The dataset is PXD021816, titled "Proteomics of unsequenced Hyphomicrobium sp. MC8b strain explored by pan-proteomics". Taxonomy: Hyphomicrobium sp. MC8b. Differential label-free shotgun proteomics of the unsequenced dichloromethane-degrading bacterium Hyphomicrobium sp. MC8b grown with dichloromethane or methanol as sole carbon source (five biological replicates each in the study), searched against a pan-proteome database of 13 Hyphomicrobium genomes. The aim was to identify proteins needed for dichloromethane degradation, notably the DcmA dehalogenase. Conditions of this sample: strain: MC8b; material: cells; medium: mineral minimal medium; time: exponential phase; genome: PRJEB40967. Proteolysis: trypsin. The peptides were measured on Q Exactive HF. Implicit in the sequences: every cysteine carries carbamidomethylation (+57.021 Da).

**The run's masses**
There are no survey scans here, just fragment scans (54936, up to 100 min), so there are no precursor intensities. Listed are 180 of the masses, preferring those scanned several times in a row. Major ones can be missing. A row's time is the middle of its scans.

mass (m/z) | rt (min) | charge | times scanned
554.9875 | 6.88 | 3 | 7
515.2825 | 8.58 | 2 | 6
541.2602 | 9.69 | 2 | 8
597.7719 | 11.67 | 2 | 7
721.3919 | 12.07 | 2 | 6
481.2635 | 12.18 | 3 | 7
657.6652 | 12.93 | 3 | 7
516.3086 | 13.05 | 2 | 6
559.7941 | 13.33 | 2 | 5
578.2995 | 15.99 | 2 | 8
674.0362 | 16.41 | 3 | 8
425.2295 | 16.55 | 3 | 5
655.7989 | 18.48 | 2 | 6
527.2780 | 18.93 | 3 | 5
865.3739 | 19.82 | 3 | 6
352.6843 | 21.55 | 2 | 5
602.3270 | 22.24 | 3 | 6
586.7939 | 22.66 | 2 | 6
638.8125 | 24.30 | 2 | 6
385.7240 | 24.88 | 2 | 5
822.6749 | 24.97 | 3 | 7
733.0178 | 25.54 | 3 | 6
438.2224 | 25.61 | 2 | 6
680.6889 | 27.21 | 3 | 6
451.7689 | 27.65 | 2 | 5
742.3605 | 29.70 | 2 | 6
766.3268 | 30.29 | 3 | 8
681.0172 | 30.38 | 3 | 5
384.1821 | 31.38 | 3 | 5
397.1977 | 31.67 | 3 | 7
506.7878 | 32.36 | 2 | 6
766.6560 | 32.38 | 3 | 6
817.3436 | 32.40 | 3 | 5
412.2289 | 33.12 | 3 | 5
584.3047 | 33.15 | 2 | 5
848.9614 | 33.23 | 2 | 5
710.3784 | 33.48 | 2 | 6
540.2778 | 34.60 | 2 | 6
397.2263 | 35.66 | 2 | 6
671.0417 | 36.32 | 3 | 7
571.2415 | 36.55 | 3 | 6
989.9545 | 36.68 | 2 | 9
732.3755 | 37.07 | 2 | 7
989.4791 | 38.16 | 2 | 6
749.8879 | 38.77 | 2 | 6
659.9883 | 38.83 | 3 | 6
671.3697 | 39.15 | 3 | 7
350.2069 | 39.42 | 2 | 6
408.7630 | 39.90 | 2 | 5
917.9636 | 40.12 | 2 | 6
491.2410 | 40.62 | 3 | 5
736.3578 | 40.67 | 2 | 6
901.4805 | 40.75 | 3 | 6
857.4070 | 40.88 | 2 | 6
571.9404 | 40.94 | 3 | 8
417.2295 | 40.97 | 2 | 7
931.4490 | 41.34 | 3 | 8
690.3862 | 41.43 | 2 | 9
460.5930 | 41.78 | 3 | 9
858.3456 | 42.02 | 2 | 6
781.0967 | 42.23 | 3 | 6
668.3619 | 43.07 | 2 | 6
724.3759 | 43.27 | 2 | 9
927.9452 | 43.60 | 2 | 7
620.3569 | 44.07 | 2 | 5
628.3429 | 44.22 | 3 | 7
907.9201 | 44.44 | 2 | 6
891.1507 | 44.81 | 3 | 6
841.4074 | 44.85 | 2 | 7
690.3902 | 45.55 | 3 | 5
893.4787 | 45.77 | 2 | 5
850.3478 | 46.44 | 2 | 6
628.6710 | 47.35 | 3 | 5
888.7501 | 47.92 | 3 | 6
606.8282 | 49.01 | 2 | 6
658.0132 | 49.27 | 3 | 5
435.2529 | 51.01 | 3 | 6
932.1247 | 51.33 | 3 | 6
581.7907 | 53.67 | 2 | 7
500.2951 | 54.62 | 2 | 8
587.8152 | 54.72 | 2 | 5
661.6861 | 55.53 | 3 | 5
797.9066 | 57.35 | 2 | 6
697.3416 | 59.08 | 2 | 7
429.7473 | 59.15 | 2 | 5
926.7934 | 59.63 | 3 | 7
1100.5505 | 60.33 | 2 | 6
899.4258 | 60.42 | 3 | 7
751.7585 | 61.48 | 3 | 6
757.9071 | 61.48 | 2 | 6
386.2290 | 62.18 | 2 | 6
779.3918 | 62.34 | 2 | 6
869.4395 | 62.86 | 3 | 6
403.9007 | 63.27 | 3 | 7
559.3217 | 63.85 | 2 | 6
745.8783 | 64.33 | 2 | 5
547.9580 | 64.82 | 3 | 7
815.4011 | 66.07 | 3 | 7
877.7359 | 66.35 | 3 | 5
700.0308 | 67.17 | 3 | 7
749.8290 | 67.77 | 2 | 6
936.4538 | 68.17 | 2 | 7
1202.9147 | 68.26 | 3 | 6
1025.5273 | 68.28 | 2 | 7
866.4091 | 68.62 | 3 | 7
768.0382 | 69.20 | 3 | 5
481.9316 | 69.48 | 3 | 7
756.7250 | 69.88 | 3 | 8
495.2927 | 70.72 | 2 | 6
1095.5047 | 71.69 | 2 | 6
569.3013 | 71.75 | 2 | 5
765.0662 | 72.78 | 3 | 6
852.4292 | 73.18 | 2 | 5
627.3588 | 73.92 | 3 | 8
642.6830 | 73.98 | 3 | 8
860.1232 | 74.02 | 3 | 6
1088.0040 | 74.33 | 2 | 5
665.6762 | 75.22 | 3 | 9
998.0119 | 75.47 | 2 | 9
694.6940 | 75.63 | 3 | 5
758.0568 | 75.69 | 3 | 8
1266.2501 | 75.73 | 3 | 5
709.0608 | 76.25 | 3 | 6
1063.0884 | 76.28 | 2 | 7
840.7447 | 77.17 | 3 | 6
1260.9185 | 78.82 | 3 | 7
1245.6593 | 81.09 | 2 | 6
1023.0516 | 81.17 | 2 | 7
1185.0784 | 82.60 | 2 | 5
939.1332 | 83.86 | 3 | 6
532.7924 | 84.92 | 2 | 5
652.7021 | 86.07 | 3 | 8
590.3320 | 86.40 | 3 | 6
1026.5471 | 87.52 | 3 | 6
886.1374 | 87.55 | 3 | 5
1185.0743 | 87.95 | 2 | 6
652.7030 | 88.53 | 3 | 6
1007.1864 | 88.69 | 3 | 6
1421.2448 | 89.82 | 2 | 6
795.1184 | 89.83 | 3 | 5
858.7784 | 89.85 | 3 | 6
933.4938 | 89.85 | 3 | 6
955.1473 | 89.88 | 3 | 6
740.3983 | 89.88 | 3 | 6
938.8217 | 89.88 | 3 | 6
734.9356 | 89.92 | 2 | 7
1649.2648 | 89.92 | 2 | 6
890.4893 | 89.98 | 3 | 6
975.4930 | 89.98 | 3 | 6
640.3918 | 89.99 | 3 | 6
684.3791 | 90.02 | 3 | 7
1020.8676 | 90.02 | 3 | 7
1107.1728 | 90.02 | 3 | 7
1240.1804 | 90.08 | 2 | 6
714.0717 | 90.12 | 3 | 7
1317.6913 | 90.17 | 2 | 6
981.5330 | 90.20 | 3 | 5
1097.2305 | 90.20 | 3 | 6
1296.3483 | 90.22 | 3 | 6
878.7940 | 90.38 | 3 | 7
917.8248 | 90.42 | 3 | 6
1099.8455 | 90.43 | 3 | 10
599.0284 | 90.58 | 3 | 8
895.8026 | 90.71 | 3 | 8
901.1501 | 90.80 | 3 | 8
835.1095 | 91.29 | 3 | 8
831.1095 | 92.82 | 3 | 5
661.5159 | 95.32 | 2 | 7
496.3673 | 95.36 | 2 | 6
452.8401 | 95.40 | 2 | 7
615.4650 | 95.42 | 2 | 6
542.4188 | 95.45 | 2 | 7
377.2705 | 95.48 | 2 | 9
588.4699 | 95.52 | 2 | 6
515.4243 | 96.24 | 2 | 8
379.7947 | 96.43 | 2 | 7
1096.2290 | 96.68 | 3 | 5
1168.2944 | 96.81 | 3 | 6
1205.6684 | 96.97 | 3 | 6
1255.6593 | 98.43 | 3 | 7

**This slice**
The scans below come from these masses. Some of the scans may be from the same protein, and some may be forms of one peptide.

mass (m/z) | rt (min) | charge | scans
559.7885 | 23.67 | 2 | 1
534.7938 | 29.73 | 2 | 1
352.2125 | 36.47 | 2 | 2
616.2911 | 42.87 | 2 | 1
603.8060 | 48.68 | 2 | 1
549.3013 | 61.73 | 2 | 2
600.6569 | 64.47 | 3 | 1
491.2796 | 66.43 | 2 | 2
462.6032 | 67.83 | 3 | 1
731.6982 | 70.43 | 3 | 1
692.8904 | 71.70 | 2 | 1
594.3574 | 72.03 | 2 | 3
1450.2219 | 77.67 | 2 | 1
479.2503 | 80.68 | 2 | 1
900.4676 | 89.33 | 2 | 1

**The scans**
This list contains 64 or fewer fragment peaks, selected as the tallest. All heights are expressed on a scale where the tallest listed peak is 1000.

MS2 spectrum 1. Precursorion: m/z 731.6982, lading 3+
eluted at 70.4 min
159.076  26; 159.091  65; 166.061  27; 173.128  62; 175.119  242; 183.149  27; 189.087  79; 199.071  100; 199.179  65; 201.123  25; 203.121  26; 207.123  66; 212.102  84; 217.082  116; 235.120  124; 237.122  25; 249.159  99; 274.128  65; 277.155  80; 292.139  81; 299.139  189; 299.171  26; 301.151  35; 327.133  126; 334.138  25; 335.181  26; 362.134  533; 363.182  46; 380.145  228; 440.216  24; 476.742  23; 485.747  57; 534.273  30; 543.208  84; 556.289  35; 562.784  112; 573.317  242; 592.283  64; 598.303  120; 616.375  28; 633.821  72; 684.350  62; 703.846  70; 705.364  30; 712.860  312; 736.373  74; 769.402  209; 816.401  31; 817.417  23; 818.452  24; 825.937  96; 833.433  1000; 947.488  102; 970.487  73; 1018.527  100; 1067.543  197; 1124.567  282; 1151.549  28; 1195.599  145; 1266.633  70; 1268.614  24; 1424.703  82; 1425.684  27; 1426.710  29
Putative peptide: DTYYLIGTAAGPHPYPAMVR - 0.99
Protein: Tryptophan synthase beta chain (trpB, A0A1I7MV08, Hyphomicrobium facile)
Ions assigned:
m/z 175.119: y1 +R
m/z 203.121: y3++ +MV
m/z 573.317: y5 +PA
m/z 736.373: y6 +Y
m/z 833.433: y7 +P
m/z 970.487: y8 +H
m/z 485.747: y8++
m/z 1067.543: y9 +P
m/z 534.273: y9++
m/z 1124.567: y10 +G
m/z 562.784: y10++
m/z 1195.599: y11 +A
m/z 598.303: y11++
m/z 1266.633: y12 +A
m/z 633.821: y12++
m/z 684.350: y13++ +T
m/z 1424.703: y14 +G
m/z 712.860: y14++
m/z 769.402: y15++ +I
m/z 825.937: y16++ +L
m/z 217.082: b2 +DT
m/z 380.145: b3 +Y
m/z 543.208: b4 +Y
m/z 556.289: y5-NH3
m/z 816.401: y7-NH3
m/z 703.846: y14-H2O++
m/z 817.417: y16-NH3++
m/z 199.071: b2-H2O
m/z 362.134: b3-H2O
m/z 189.087: a2
m/z 159.076: int GT
m/z 207.123: int PH-CO
m/z 235.120: int PH
m/z 249.159: int YL-CO
m/z 277.155: int YL
m/z 292.139: int GPH
m/z 299.139: int YY-CO
m/z 301.151: int GTAA
m/z 327.133: int YY
m/z 440.216: int YYL
m/z 592.283: int PHPYP

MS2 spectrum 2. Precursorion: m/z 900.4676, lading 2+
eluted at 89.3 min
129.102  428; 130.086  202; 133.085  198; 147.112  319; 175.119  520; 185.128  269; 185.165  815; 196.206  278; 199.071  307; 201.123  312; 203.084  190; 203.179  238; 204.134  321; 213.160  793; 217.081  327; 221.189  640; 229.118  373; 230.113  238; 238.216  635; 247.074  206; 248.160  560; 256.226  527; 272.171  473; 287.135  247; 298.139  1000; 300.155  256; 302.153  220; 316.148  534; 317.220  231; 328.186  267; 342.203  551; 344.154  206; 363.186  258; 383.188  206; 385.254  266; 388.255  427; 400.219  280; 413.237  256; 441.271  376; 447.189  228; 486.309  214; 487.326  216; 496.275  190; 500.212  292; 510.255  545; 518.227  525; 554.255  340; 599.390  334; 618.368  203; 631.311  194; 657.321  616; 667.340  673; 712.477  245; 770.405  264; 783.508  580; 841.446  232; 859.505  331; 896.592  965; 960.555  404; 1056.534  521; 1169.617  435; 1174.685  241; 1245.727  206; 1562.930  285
Putative peptide: DTVMAIISQALFFDTK - 0.99
Protein: Response regulator receiver domain-containing protein (SAMN04488557_1672, A0A1I7ND83, Hyphomicrobium facile)
Ions assigned:
m/z 147.112: y1 +K
m/z 248.160: y2 +T
m/z 363.186: y3 +D
m/z 510.255: y4 +F
m/z 657.321: y5 +F
m/z 770.405: y6 +L
m/z 841.446: y7 +A
m/z 1056.534: y9 +SQ
m/z 1169.617: y10 +I
m/z 217.081: b2 +DT
m/z 316.148: b3 +V
m/z 447.189: b4 +M
m/z 518.227: b5 +A
m/z 631.311: b6 +I
m/z 129.102: y1-H2O
m/z 130.086: y1-NH3
m/z 199.071: b2-H2O
m/z 298.139: b3-H2O
m/z 500.212: b5-H2O
m/z 287.135: int SQA
m/z 302.153: int VMA
m/z 400.219: int ISQA

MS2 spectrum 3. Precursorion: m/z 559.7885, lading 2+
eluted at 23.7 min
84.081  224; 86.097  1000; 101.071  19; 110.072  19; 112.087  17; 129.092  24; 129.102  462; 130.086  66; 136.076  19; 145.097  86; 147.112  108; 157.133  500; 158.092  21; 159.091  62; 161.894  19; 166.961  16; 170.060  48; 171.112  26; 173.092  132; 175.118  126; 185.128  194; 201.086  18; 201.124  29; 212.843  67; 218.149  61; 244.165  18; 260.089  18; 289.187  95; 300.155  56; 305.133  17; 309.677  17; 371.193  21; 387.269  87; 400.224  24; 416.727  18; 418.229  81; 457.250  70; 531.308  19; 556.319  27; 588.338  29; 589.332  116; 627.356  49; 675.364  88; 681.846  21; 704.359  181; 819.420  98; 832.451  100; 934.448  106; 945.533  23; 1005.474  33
Putative peptide: LADGSSGLEAAK - 0.99
Protein: Response regulator receiver domain-containing protein (SAMN04488557_1672, A0A1I7ND83, Hyphomicrobium facile)
Ions assigned:
m/z 147.112: y1 +K
m/z 218.149: y2 +A
m/z 289.187: y3 +A
m/z 418.229: y4 +E
m/z 531.308: y5 +L
m/z 588.338: y6 +G
m/z 675.364: y7 +S
m/z 819.420: y9 +GS
m/z 934.448: y10 +D
m/z 1005.474: y11 +A
m/z 185.128: b2 +LA
m/z 300.155: b3 +D
m/z 129.102: y1-H2O
m/z 130.086: y1-NH3
m/z 201.124: y2-NH3
m/z 400.224: y4-H2O
m/z 157.133: a2
m/z 171.112: int GL
m/z 173.092: int EA-CO
m/z 201.086: int EA
m/z 260.089: int DGS
m/z 371.193: int GLEA
m/z 84.081: Imm-K-NH3
m/z 86.097: Imm-L/I

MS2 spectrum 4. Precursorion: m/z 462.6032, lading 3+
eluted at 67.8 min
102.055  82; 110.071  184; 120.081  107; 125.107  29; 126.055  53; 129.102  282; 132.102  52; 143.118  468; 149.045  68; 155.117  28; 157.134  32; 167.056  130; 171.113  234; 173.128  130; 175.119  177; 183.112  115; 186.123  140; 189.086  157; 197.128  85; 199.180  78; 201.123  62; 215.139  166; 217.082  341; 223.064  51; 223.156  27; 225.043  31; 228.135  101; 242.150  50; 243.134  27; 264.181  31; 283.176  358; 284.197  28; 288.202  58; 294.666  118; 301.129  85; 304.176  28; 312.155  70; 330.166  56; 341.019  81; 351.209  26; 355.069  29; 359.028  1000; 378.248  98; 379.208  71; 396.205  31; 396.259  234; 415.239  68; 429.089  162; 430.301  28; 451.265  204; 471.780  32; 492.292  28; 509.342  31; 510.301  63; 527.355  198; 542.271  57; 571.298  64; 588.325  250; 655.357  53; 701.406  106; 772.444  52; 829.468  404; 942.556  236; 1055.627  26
Putative peptide: LSEILGAIHYLR as its M+1 isotope - 0.99
Protein: TIGR02301 family protein (HYPDE_28578, N0BB96, Hyphomicrobium denitrificans)
Ions assigned:
m/z 175.119: y1 +R
m/z 288.202: y2 +L
m/z 451.265: y3 +Y
m/z 588.325: y4 +H
m/z 294.666: y4++
m/z 701.406: y5 +I
m/z 351.209: y5++
m/z 772.444: y6 +A
m/z 829.468: y7 +G
m/z 415.239: y7++
m/z 942.556: y8 +L
m/z 471.780: y8++
m/z 1055.627: y9 +I
m/z 201.123: b2 +LS
m/z 330.166: b3 +E
m/z 571.298: y4-NH3
m/z 183.112: b2-H2O
m/z 312.155: b3-H2O
m/z 173.128: a2
m/z 242.150: int LGA
m/z 284.197: int ILG
m/z 379.208: int GAIH
m/z 102.055: Imm-E
m/z 110.071: Imm-H

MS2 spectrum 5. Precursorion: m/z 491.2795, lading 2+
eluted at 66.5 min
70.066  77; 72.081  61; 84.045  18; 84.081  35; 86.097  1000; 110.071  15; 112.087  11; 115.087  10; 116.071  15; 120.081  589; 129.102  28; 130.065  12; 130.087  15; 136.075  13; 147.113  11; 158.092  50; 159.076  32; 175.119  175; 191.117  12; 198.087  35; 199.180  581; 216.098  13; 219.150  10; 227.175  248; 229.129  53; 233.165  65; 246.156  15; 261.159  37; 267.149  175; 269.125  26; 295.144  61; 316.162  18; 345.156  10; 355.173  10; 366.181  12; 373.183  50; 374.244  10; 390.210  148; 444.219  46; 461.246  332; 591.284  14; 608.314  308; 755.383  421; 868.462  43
Putative peptide: LLFFAGSAR - 0.99
Protein: NAD(P)H-dependent FMN reductase (SAMN04488557_3382, A0A1I7NTB6, Hyphomicrobium facile)
Ions assigned:
m/z 175.119: y1 +R
m/z 246.156: y2 +A
m/z 390.210: y4 +GS
m/z 461.246: y5 +A
m/z 608.314: y6 +F
m/z 755.383: y7 +F
m/z 868.462: y8 +L
m/z 227.175: b2 +LL
m/z 374.244: b3 +F
m/z 158.092: y1-NH3
m/z 229.129: y2-NH3
m/z 316.162: y3-NH3
m/z 373.183: y4-NH3
m/z 444.219: y5-NH3
m/z 591.284: y6-NH3
m/z 199.180: a2
m/z 159.076: int SA
m/z 198.087: int AGS-H2O
m/z 216.098: int AGS
m/z 233.165: int LF-CO
m/z 261.159: int LF
m/z 267.149: int FF-CO
m/z 295.144: int FF
m/z 366.181: int FFA
m/z 86.097: Imm-L/I
m/z 112.087: Imm-R-NH3
m/z 120.081: Imm-F

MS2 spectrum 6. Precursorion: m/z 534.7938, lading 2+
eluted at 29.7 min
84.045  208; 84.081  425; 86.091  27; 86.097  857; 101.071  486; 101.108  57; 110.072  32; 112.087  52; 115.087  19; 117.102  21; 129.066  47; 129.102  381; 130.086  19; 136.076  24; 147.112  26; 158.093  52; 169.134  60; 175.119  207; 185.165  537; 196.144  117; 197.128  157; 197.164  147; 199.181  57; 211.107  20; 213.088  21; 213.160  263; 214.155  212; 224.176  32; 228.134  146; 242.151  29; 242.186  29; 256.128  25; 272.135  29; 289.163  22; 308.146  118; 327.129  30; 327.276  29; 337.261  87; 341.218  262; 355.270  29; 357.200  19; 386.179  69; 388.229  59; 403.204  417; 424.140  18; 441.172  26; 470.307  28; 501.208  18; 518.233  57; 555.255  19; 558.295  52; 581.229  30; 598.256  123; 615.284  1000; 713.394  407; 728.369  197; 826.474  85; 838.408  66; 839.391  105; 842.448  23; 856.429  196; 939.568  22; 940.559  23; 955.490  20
Putative peptide: LVQIPDNNR - 0.99
Protein: Membrane protein involved in aromatic hydrocarbon degradation (HYPDE_30013, N0B601, Hyphomicrobium denitrificans)
Ions assigned:
m/z 175.119: y1 +R
m/z 289.163: y2 +N
m/z 403.204: y3 +N
m/z 518.233: y4 +D
m/z 615.284: y5 +P
m/z 308.146: y5++
m/z 728.369: y6 +I
m/z 856.429: y7 +Q
m/z 955.490: y8 +V
m/z 213.160: b2 +LV
m/z 341.218: b3 +Q
m/z 158.093: y1-NH3
m/z 272.135: y2-NH3
m/z 386.179: y3-NH3
m/z 501.208: y4-NH3
m/z 598.256: y5-NH3
m/z 185.165: a2
m/z 213.088: int PD
m/z 214.155: int QI-CO
m/z 228.134: int VQ
m/z 242.151: int QI
m/z 327.129: int PDN
m/z 441.172: int PDNN
m/z 84.045: Imm-Q-NH3
m/z 86.097: Imm-L/I
m/z 101.071: Imm-Q
m/z 112.087: Imm-R-NH3

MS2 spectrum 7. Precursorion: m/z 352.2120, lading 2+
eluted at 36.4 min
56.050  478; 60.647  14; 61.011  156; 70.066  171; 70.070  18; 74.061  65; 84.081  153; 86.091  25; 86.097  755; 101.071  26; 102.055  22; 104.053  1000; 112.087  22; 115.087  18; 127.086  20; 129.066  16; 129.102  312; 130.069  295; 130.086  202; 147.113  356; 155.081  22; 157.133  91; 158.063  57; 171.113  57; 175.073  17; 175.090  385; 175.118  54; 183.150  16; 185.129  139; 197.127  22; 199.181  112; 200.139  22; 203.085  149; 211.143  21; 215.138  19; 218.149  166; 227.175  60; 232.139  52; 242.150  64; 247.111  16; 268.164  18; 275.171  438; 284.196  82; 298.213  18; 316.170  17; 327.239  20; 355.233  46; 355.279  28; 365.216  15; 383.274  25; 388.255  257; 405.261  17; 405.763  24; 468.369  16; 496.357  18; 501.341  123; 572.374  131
Putative peptide: MALLGAK - 0.99
Protein: Tryptophan synthase beta chain (trpB, A0A1I7MV08, Hyphomicrobium facile)
Ions assigned:
m/z 147.113: y1 +K
m/z 218.149: y2 +A
m/z 275.171: y3 +G
m/z 388.255: y4 +L
m/z 501.341: y5 +L
m/z 572.374: y6 +A
m/z 203.085: b2 +MA
m/z 316.170: b3 +L
m/z 129.102: y1-H2O
m/z 130.086: y1-NH3
m/z 200.139: y2-H2O
m/z 175.090: a2
m/z 101.071: int GA-CO
m/z 129.066: int GA
m/z 157.133: int AL-CO
m/z 171.113: int LG
m/z 185.129: int AL
m/z 199.181: int LL-CO
m/z 227.175: int LL
m/z 242.150: int LGA
m/z 284.196: int LLG
m/z 298.213: int ALL
m/z 355.233: int ALLG
m/z 84.081: Imm-K-NH3
m/z 86.097: Imm-L/I
m/z 104.053: Imm-M

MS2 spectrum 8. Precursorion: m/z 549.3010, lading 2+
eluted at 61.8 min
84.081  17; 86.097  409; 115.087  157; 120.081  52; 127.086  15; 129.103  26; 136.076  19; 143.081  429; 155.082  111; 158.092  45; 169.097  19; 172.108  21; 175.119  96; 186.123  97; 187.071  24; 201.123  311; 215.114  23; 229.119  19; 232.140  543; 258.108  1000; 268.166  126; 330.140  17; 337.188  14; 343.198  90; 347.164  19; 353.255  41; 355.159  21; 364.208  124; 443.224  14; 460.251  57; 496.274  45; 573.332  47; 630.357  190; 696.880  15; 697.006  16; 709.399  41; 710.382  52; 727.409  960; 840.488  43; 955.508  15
Putative peptide: AADIPGLLDGR - 0.99
Protein: Signal peptide peptidase SppA, 36K type (HYPDE_34598, N0BDN1, Hyphomicrobium denitrificans)
Ions assigned:
m/z 175.119: y1 +R
m/z 232.140: y2 +G
m/z 347.164: y3 +D
m/z 460.251: y4 +L
m/z 573.332: y5 +L
m/z 630.357: y6 +G
m/z 727.409: y7 +P
m/z 364.208: y7++
m/z 840.488: y8 +I
m/z 143.081: b2 +AA
m/z 258.108: b3 +D
m/z 158.092: y1-NH3
m/z 215.114: y2-NH3
m/z 330.140: y3-NH3
m/z 443.224: y4-NH3
m/z 709.399: y7-H2O
m/z 710.382: y7-NH3
m/z 115.087: a2
m/z 127.086: int PG-CO
m/z 155.082: int PG
m/z 187.071: int AD
m/z 201.123: int DI-CO
m/z 229.119: int DI
m/z 268.166: int IPG
m/z 496.274: int PGLLD
m/z 86.097: Imm-L/I

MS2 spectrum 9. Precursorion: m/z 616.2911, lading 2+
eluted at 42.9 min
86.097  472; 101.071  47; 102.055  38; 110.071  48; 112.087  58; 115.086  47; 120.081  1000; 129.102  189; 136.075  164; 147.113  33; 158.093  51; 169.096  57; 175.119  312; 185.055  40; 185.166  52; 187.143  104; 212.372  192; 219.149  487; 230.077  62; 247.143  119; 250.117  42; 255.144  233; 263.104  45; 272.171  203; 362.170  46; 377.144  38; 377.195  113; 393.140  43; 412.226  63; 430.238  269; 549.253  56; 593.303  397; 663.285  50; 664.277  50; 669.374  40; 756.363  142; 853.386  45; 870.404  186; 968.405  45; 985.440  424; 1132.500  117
Putative peptide: VFDNYYGTPR - 0.99
Ions assigned:
m/z 175.119: y1 +R
m/z 272.171: y2 +P
m/z 430.238: y4 +GT
m/z 593.303: y5 +Y
m/z 756.363: y6 +Y
m/z 870.404: y7 +N
m/z 985.440: y8 +D
m/z 1132.500: y9 +F
m/z 247.143: b2 +VF
m/z 362.170: b3 +D
m/z 158.093: y1-NH3
m/z 255.144: y2-NH3
m/z 412.226: y4-H2O
m/z 853.386: y7-NH3
m/z 968.405: y8-NH3
m/z 219.149: a2
m/z 230.077: int DN
m/z 263.104: int FD
m/z 377.144: int FDN
m/z 393.140: int DNY
m/z 112.087: Imm-R-NH3
m/z 120.081: Imm-F
m/z 136.075: Imm-Y

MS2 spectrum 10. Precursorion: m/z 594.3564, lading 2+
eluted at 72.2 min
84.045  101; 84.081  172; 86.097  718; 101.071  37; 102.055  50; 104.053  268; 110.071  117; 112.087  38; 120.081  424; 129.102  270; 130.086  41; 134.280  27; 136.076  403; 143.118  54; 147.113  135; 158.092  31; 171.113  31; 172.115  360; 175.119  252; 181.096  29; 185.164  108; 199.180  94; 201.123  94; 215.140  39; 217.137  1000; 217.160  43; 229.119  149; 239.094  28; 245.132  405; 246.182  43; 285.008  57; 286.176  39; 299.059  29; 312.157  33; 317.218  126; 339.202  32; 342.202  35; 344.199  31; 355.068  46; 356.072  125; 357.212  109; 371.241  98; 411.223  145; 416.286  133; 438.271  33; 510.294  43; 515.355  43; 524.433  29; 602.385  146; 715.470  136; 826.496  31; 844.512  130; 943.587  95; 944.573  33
Putative peptide: MLVEISVVAVK - 0.99
Protein: Enamine deaminase RidA, house cleaning of reactive enamine intermediates, YjgF/YER057c/UK114 family (SAMN04488557_1801, A0A1I7NEA3, Hyphomicrobium facile)
Ions assigned:
m/z 147.113: y1 +K
m/z 246.182: y2 +V
m/z 317.218: y3 +A
m/z 416.286: y4 +V
m/z 515.355: y5 +V
m/z 602.385: y6 +S
m/z 715.470: y7 +I
m/z 844.512: y8 +E
m/z 943.587: y9 +V
m/z 245.132: b2 +ML
m/z 344.199: b3 +V
m/z 129.102: y1-H2O
m/z 130.086: y1-NH3
m/z 826.496: y8-H2O
m/z 217.137: a2
m/z 143.118: int VA-CO
m/z 171.113: int VA
m/z 201.123: int IS
m/z 229.119: int VE
m/z 286.176: int SVV
m/z 342.202: int LVE
m/z 357.212: int SVVA
m/z 84.045: Imm-E-H2O
m/z 84.081: Imm-K-NH3
m/z 86.097: Imm-L/I
m/z 102.055: Imm-E
m/z 104.053: Imm-M

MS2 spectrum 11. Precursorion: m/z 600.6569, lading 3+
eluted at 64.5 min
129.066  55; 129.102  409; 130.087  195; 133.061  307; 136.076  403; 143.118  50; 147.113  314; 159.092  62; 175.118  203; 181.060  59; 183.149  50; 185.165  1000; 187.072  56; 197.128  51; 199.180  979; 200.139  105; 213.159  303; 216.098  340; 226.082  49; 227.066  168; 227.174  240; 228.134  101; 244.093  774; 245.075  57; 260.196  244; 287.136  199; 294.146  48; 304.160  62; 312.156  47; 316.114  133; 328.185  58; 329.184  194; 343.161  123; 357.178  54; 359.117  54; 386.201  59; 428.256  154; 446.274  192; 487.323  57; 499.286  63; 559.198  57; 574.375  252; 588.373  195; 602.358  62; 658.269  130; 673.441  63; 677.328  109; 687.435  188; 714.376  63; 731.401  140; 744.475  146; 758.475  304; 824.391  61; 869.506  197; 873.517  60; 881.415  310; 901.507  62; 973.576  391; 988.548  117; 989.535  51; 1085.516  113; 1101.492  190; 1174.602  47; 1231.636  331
Putative peptide: LVDQIGGEDEAVKWLK - 0.99
Protein: Signal peptide peptidase SppA, 36K type (HYPDE_34598, N0BDN1, Hyphomicrobium denitrificans)
Ions assigned:
m/z 147.113: y1 +K
m/z 260.196: y2 +L
m/z 446.274: y3 +W
m/z 574.375: y4 +K
m/z 673.441: y5 +V
m/z 744.475: y6 +A
m/z 873.517: y7 +E
m/z 988.548: y8 +D
m/z 1174.602: y10 +GE
m/z 1231.636: y11 +G
m/z 213.159: b2 +LV
m/z 328.185: b3 +D
m/z 129.102: y1-H2O
m/z 130.087: y1-NH3
m/z 428.256: y7-H2O++
m/z 185.165: a2
m/z 226.082: int GGE-H2O
m/z 228.134: int IGG
m/z 244.093: int GGE
m/z 316.114: int DEA
m/z 343.161: int VDQ
m/z 357.178: int DQI
m/z 359.117: int GGED
m/z 159.092: Imm-W
Likely also present: LISQAVTNLIK (2+, m/z 600.37): b2 227.174, y4 487.323, y5 588.373, y6 687.435, y7 758.475

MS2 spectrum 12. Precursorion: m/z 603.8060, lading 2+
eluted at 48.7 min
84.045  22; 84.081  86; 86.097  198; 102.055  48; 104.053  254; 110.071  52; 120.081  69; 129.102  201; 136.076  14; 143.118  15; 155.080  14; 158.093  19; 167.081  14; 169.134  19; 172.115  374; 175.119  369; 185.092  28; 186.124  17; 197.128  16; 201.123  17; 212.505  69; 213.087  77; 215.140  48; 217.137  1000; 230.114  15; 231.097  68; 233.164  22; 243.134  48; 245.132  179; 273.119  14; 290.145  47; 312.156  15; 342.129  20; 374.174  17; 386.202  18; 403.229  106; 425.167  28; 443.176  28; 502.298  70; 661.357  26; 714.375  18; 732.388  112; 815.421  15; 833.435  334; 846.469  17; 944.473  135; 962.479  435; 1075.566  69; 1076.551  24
Putative peptide: MLETETVLDR - 0.99
Protein: Signal peptide peptidase SppA, 36K type (HYPDE_34598, N0BDN1, Hyphomicrobium denitrificans)
Ions assigned:
m/z 175.119: y1 +R
m/z 290.145: y2 +D
m/z 403.229: y3 +L
m/z 502.298: y4 +V
m/z 732.388: y6 +ET
m/z 833.435: y7 +T
m/z 962.479: y8 +E
m/z 1075.566: y9 +L
m/z 245.132: b2 +ML
m/z 374.174: b3 +E
m/z 158.093: y1-NH3
m/z 273.119: y2-NH3
m/z 386.202: y3-NH3
m/z 714.375: y6-H2O
m/z 815.421: y7-H2O
m/z 944.473: y8-H2O
m/z 217.137: a2
m/z 201.123: int TV
m/z 213.087: int ET-H2O
m/z 215.140: int LE-CO
m/z 231.097: int ET
m/z 243.134: int LE
m/z 84.045: Imm-E-H2O
m/z 86.097: Imm-L/I
m/z 102.055: Imm-E
m/z 104.053: Imm-M

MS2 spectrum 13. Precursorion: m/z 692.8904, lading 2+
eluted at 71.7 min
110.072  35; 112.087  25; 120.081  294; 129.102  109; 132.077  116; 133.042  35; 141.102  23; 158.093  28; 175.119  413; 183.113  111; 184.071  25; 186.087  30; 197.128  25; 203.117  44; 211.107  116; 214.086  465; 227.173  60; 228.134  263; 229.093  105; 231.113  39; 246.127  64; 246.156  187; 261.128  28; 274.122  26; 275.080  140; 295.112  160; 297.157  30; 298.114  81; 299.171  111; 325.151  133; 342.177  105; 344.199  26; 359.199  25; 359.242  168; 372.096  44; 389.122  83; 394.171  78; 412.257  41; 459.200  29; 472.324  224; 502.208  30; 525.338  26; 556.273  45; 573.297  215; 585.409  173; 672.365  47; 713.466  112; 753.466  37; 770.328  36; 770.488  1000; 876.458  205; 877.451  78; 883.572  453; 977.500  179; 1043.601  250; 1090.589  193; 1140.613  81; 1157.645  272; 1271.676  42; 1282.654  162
Putative peptide: INNCLGQILLAR - 0.99
Protein: Tryptophan synthase beta chain (trpB, A0A1I7MV08, Hyphomicrobium facile)
Ions assigned:
m/z 175.119: y1 +R
m/z 246.156: y2 +A
m/z 359.242: y3 +L
m/z 472.324: y4 +L
m/z 585.409: y5 +I
m/z 713.466: y6 +Q
m/z 770.488: y7 +G
m/z 883.572: y8 +L
m/z 1043.601: y9 +C
m/z 1157.645: y10 +N
m/z 228.134: b2 +IN
m/z 342.177: b3 +N
m/z 502.208: b4 +C
m/z 158.093: y1-NH3
m/z 753.466: y7-NH3
m/z 1140.613: y10-NH3
m/z 211.107: b2-NH3
m/z 325.151: b3-NH3
m/z 186.087: int GQ
m/z 229.093: int NN
m/z 246.127: int CL-CO
m/z 274.122: int CL
m/z 275.080: int NC
m/z 299.171: int LGQ
m/z 389.122: int NNC
m/z 412.257: int LGQI
m/z 459.200: int CLGQ
m/z 112.087: Imm-R-NH3
m/z 133.042: Imm-C(cam)
Likely also present: FM(+15.99)LTGFVPTAER (2+, m/z 692.85): b2 295.112, y5 573.297, y6 672.365, y8 876.458, y9 977.500, y10 1090.589

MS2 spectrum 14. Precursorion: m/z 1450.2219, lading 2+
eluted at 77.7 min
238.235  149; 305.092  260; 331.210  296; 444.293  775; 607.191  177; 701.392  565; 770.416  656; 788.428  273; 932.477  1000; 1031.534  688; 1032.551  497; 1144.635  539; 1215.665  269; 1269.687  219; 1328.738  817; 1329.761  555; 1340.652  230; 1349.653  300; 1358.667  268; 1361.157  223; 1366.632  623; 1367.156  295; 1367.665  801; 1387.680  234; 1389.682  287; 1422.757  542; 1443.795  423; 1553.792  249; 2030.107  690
Putative peptide: unassigned

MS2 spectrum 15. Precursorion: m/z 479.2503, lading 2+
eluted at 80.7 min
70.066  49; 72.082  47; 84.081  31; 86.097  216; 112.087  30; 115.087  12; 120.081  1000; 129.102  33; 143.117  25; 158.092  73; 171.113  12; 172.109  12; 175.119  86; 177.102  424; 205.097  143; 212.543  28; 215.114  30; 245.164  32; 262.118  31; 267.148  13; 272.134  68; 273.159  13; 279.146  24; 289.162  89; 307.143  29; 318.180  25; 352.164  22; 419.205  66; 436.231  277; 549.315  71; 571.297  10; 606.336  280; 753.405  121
Putative peptide: GFFGIFGGR - 0.99
Protein: Tryptophan synthase beta chain (trpB, A0A1I7MV08, Hyphomicrobium facile)
Ions assigned:
m/z 175.119: y1 +R
m/z 289.162: y3 +GG
m/z 436.231: y4 +F
m/z 549.315: y5 +I
m/z 606.336: y6 +G
m/z 753.405: y7 +F
m/z 205.097: b2 +GF
m/z 352.164: b3 +F
m/z 158.092: y1-NH3
m/z 215.114: y2-NH3
m/z 272.134: y3-NH3
m/z 419.205: y4-NH3
m/z 177.102: a2
m/z 143.117: int GI-CO
m/z 171.113: int GI
m/z 262.118: int FGG
m/z 318.180: int FGI
m/z 86.097: Imm-L/I
m/z 112.087: Imm-R-NH3
m/z 120.081: Imm-F

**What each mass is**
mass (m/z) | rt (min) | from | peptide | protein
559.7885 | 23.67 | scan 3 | LADGSSGLEAAK | Response regulator receiver domain-containing protein (A0A1I7ND83)
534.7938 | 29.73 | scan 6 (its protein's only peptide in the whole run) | LVQIPDNNR | Membrane protein involved in aromatic hydrocarbon degradation (N0B601) (rests on one peptide)
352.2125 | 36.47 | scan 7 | MALLGAK | trpB
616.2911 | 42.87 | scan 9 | VFDNYYGTPR | -
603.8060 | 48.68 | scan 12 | MLETETVLDR | Signal peptide peptidase SppA, 36K type (N0BDN1)
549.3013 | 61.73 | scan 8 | AADIPGLLDGR | Signal peptide peptidase SppA, 36K type (N0BDN1)
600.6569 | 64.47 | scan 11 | LVDQIGGEDEAVKWLK | Signal peptide peptidase SppA, 36K type (N0BDN1)
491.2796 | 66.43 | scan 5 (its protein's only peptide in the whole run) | LLFFAGSAR | NAD(P)H-dependent FMN reductase (A0A1I7NTB6) (rests on one peptide)
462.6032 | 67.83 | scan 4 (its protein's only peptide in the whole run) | LSEILGAIHYLR as its M+1 isotope | TIGR02301 family protein (N0BB96) (rests on one peptide)
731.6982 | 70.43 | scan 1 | DTYYLIGTAAGPHPYPAMVR | trpB
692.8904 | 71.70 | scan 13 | INNCLGQILLAR | trpB
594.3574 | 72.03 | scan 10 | MLVEISVVAVK | Enamine deaminase RidA, house cleaning of reactive enamine intermediates, YjgF/YER057c/UK114 family (A0A1I7NEA3)
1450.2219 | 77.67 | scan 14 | unknown | -
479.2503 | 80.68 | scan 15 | GFFGIFGGR | trpB
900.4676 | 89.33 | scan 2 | DTVMAIISQALFFDTK | Response regulator receiver domain-containing protein (A0A1I7ND83)

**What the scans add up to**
- Scans 1, 7, 13 and 15: 4 peptides of Tryptophan synthase beta chain (trpB, A0A1I7MV08, Hyphomicrobium facile). These scans cover residues 24-32, 106-117, 167-173 and 201-220 of its 413 residues.
- Scans 2 and 3: 2 peptides of Response regulator receiver domain-containing protein (SAMN04488557_1672, A0A1I7ND83, Hyphomicrobium facile). These scans cover residues 194-205 and 244-259 of its 267 residues.
- Scans 8, 11 and 12: 3 peptides of Signal peptide peptidase SppA, 36K type (HYPDE_34598, N0BDN1, Hyphomicrobium denitrificans). These scans cover residues 14-23, 227-237 and 249-264 of its 334 residues.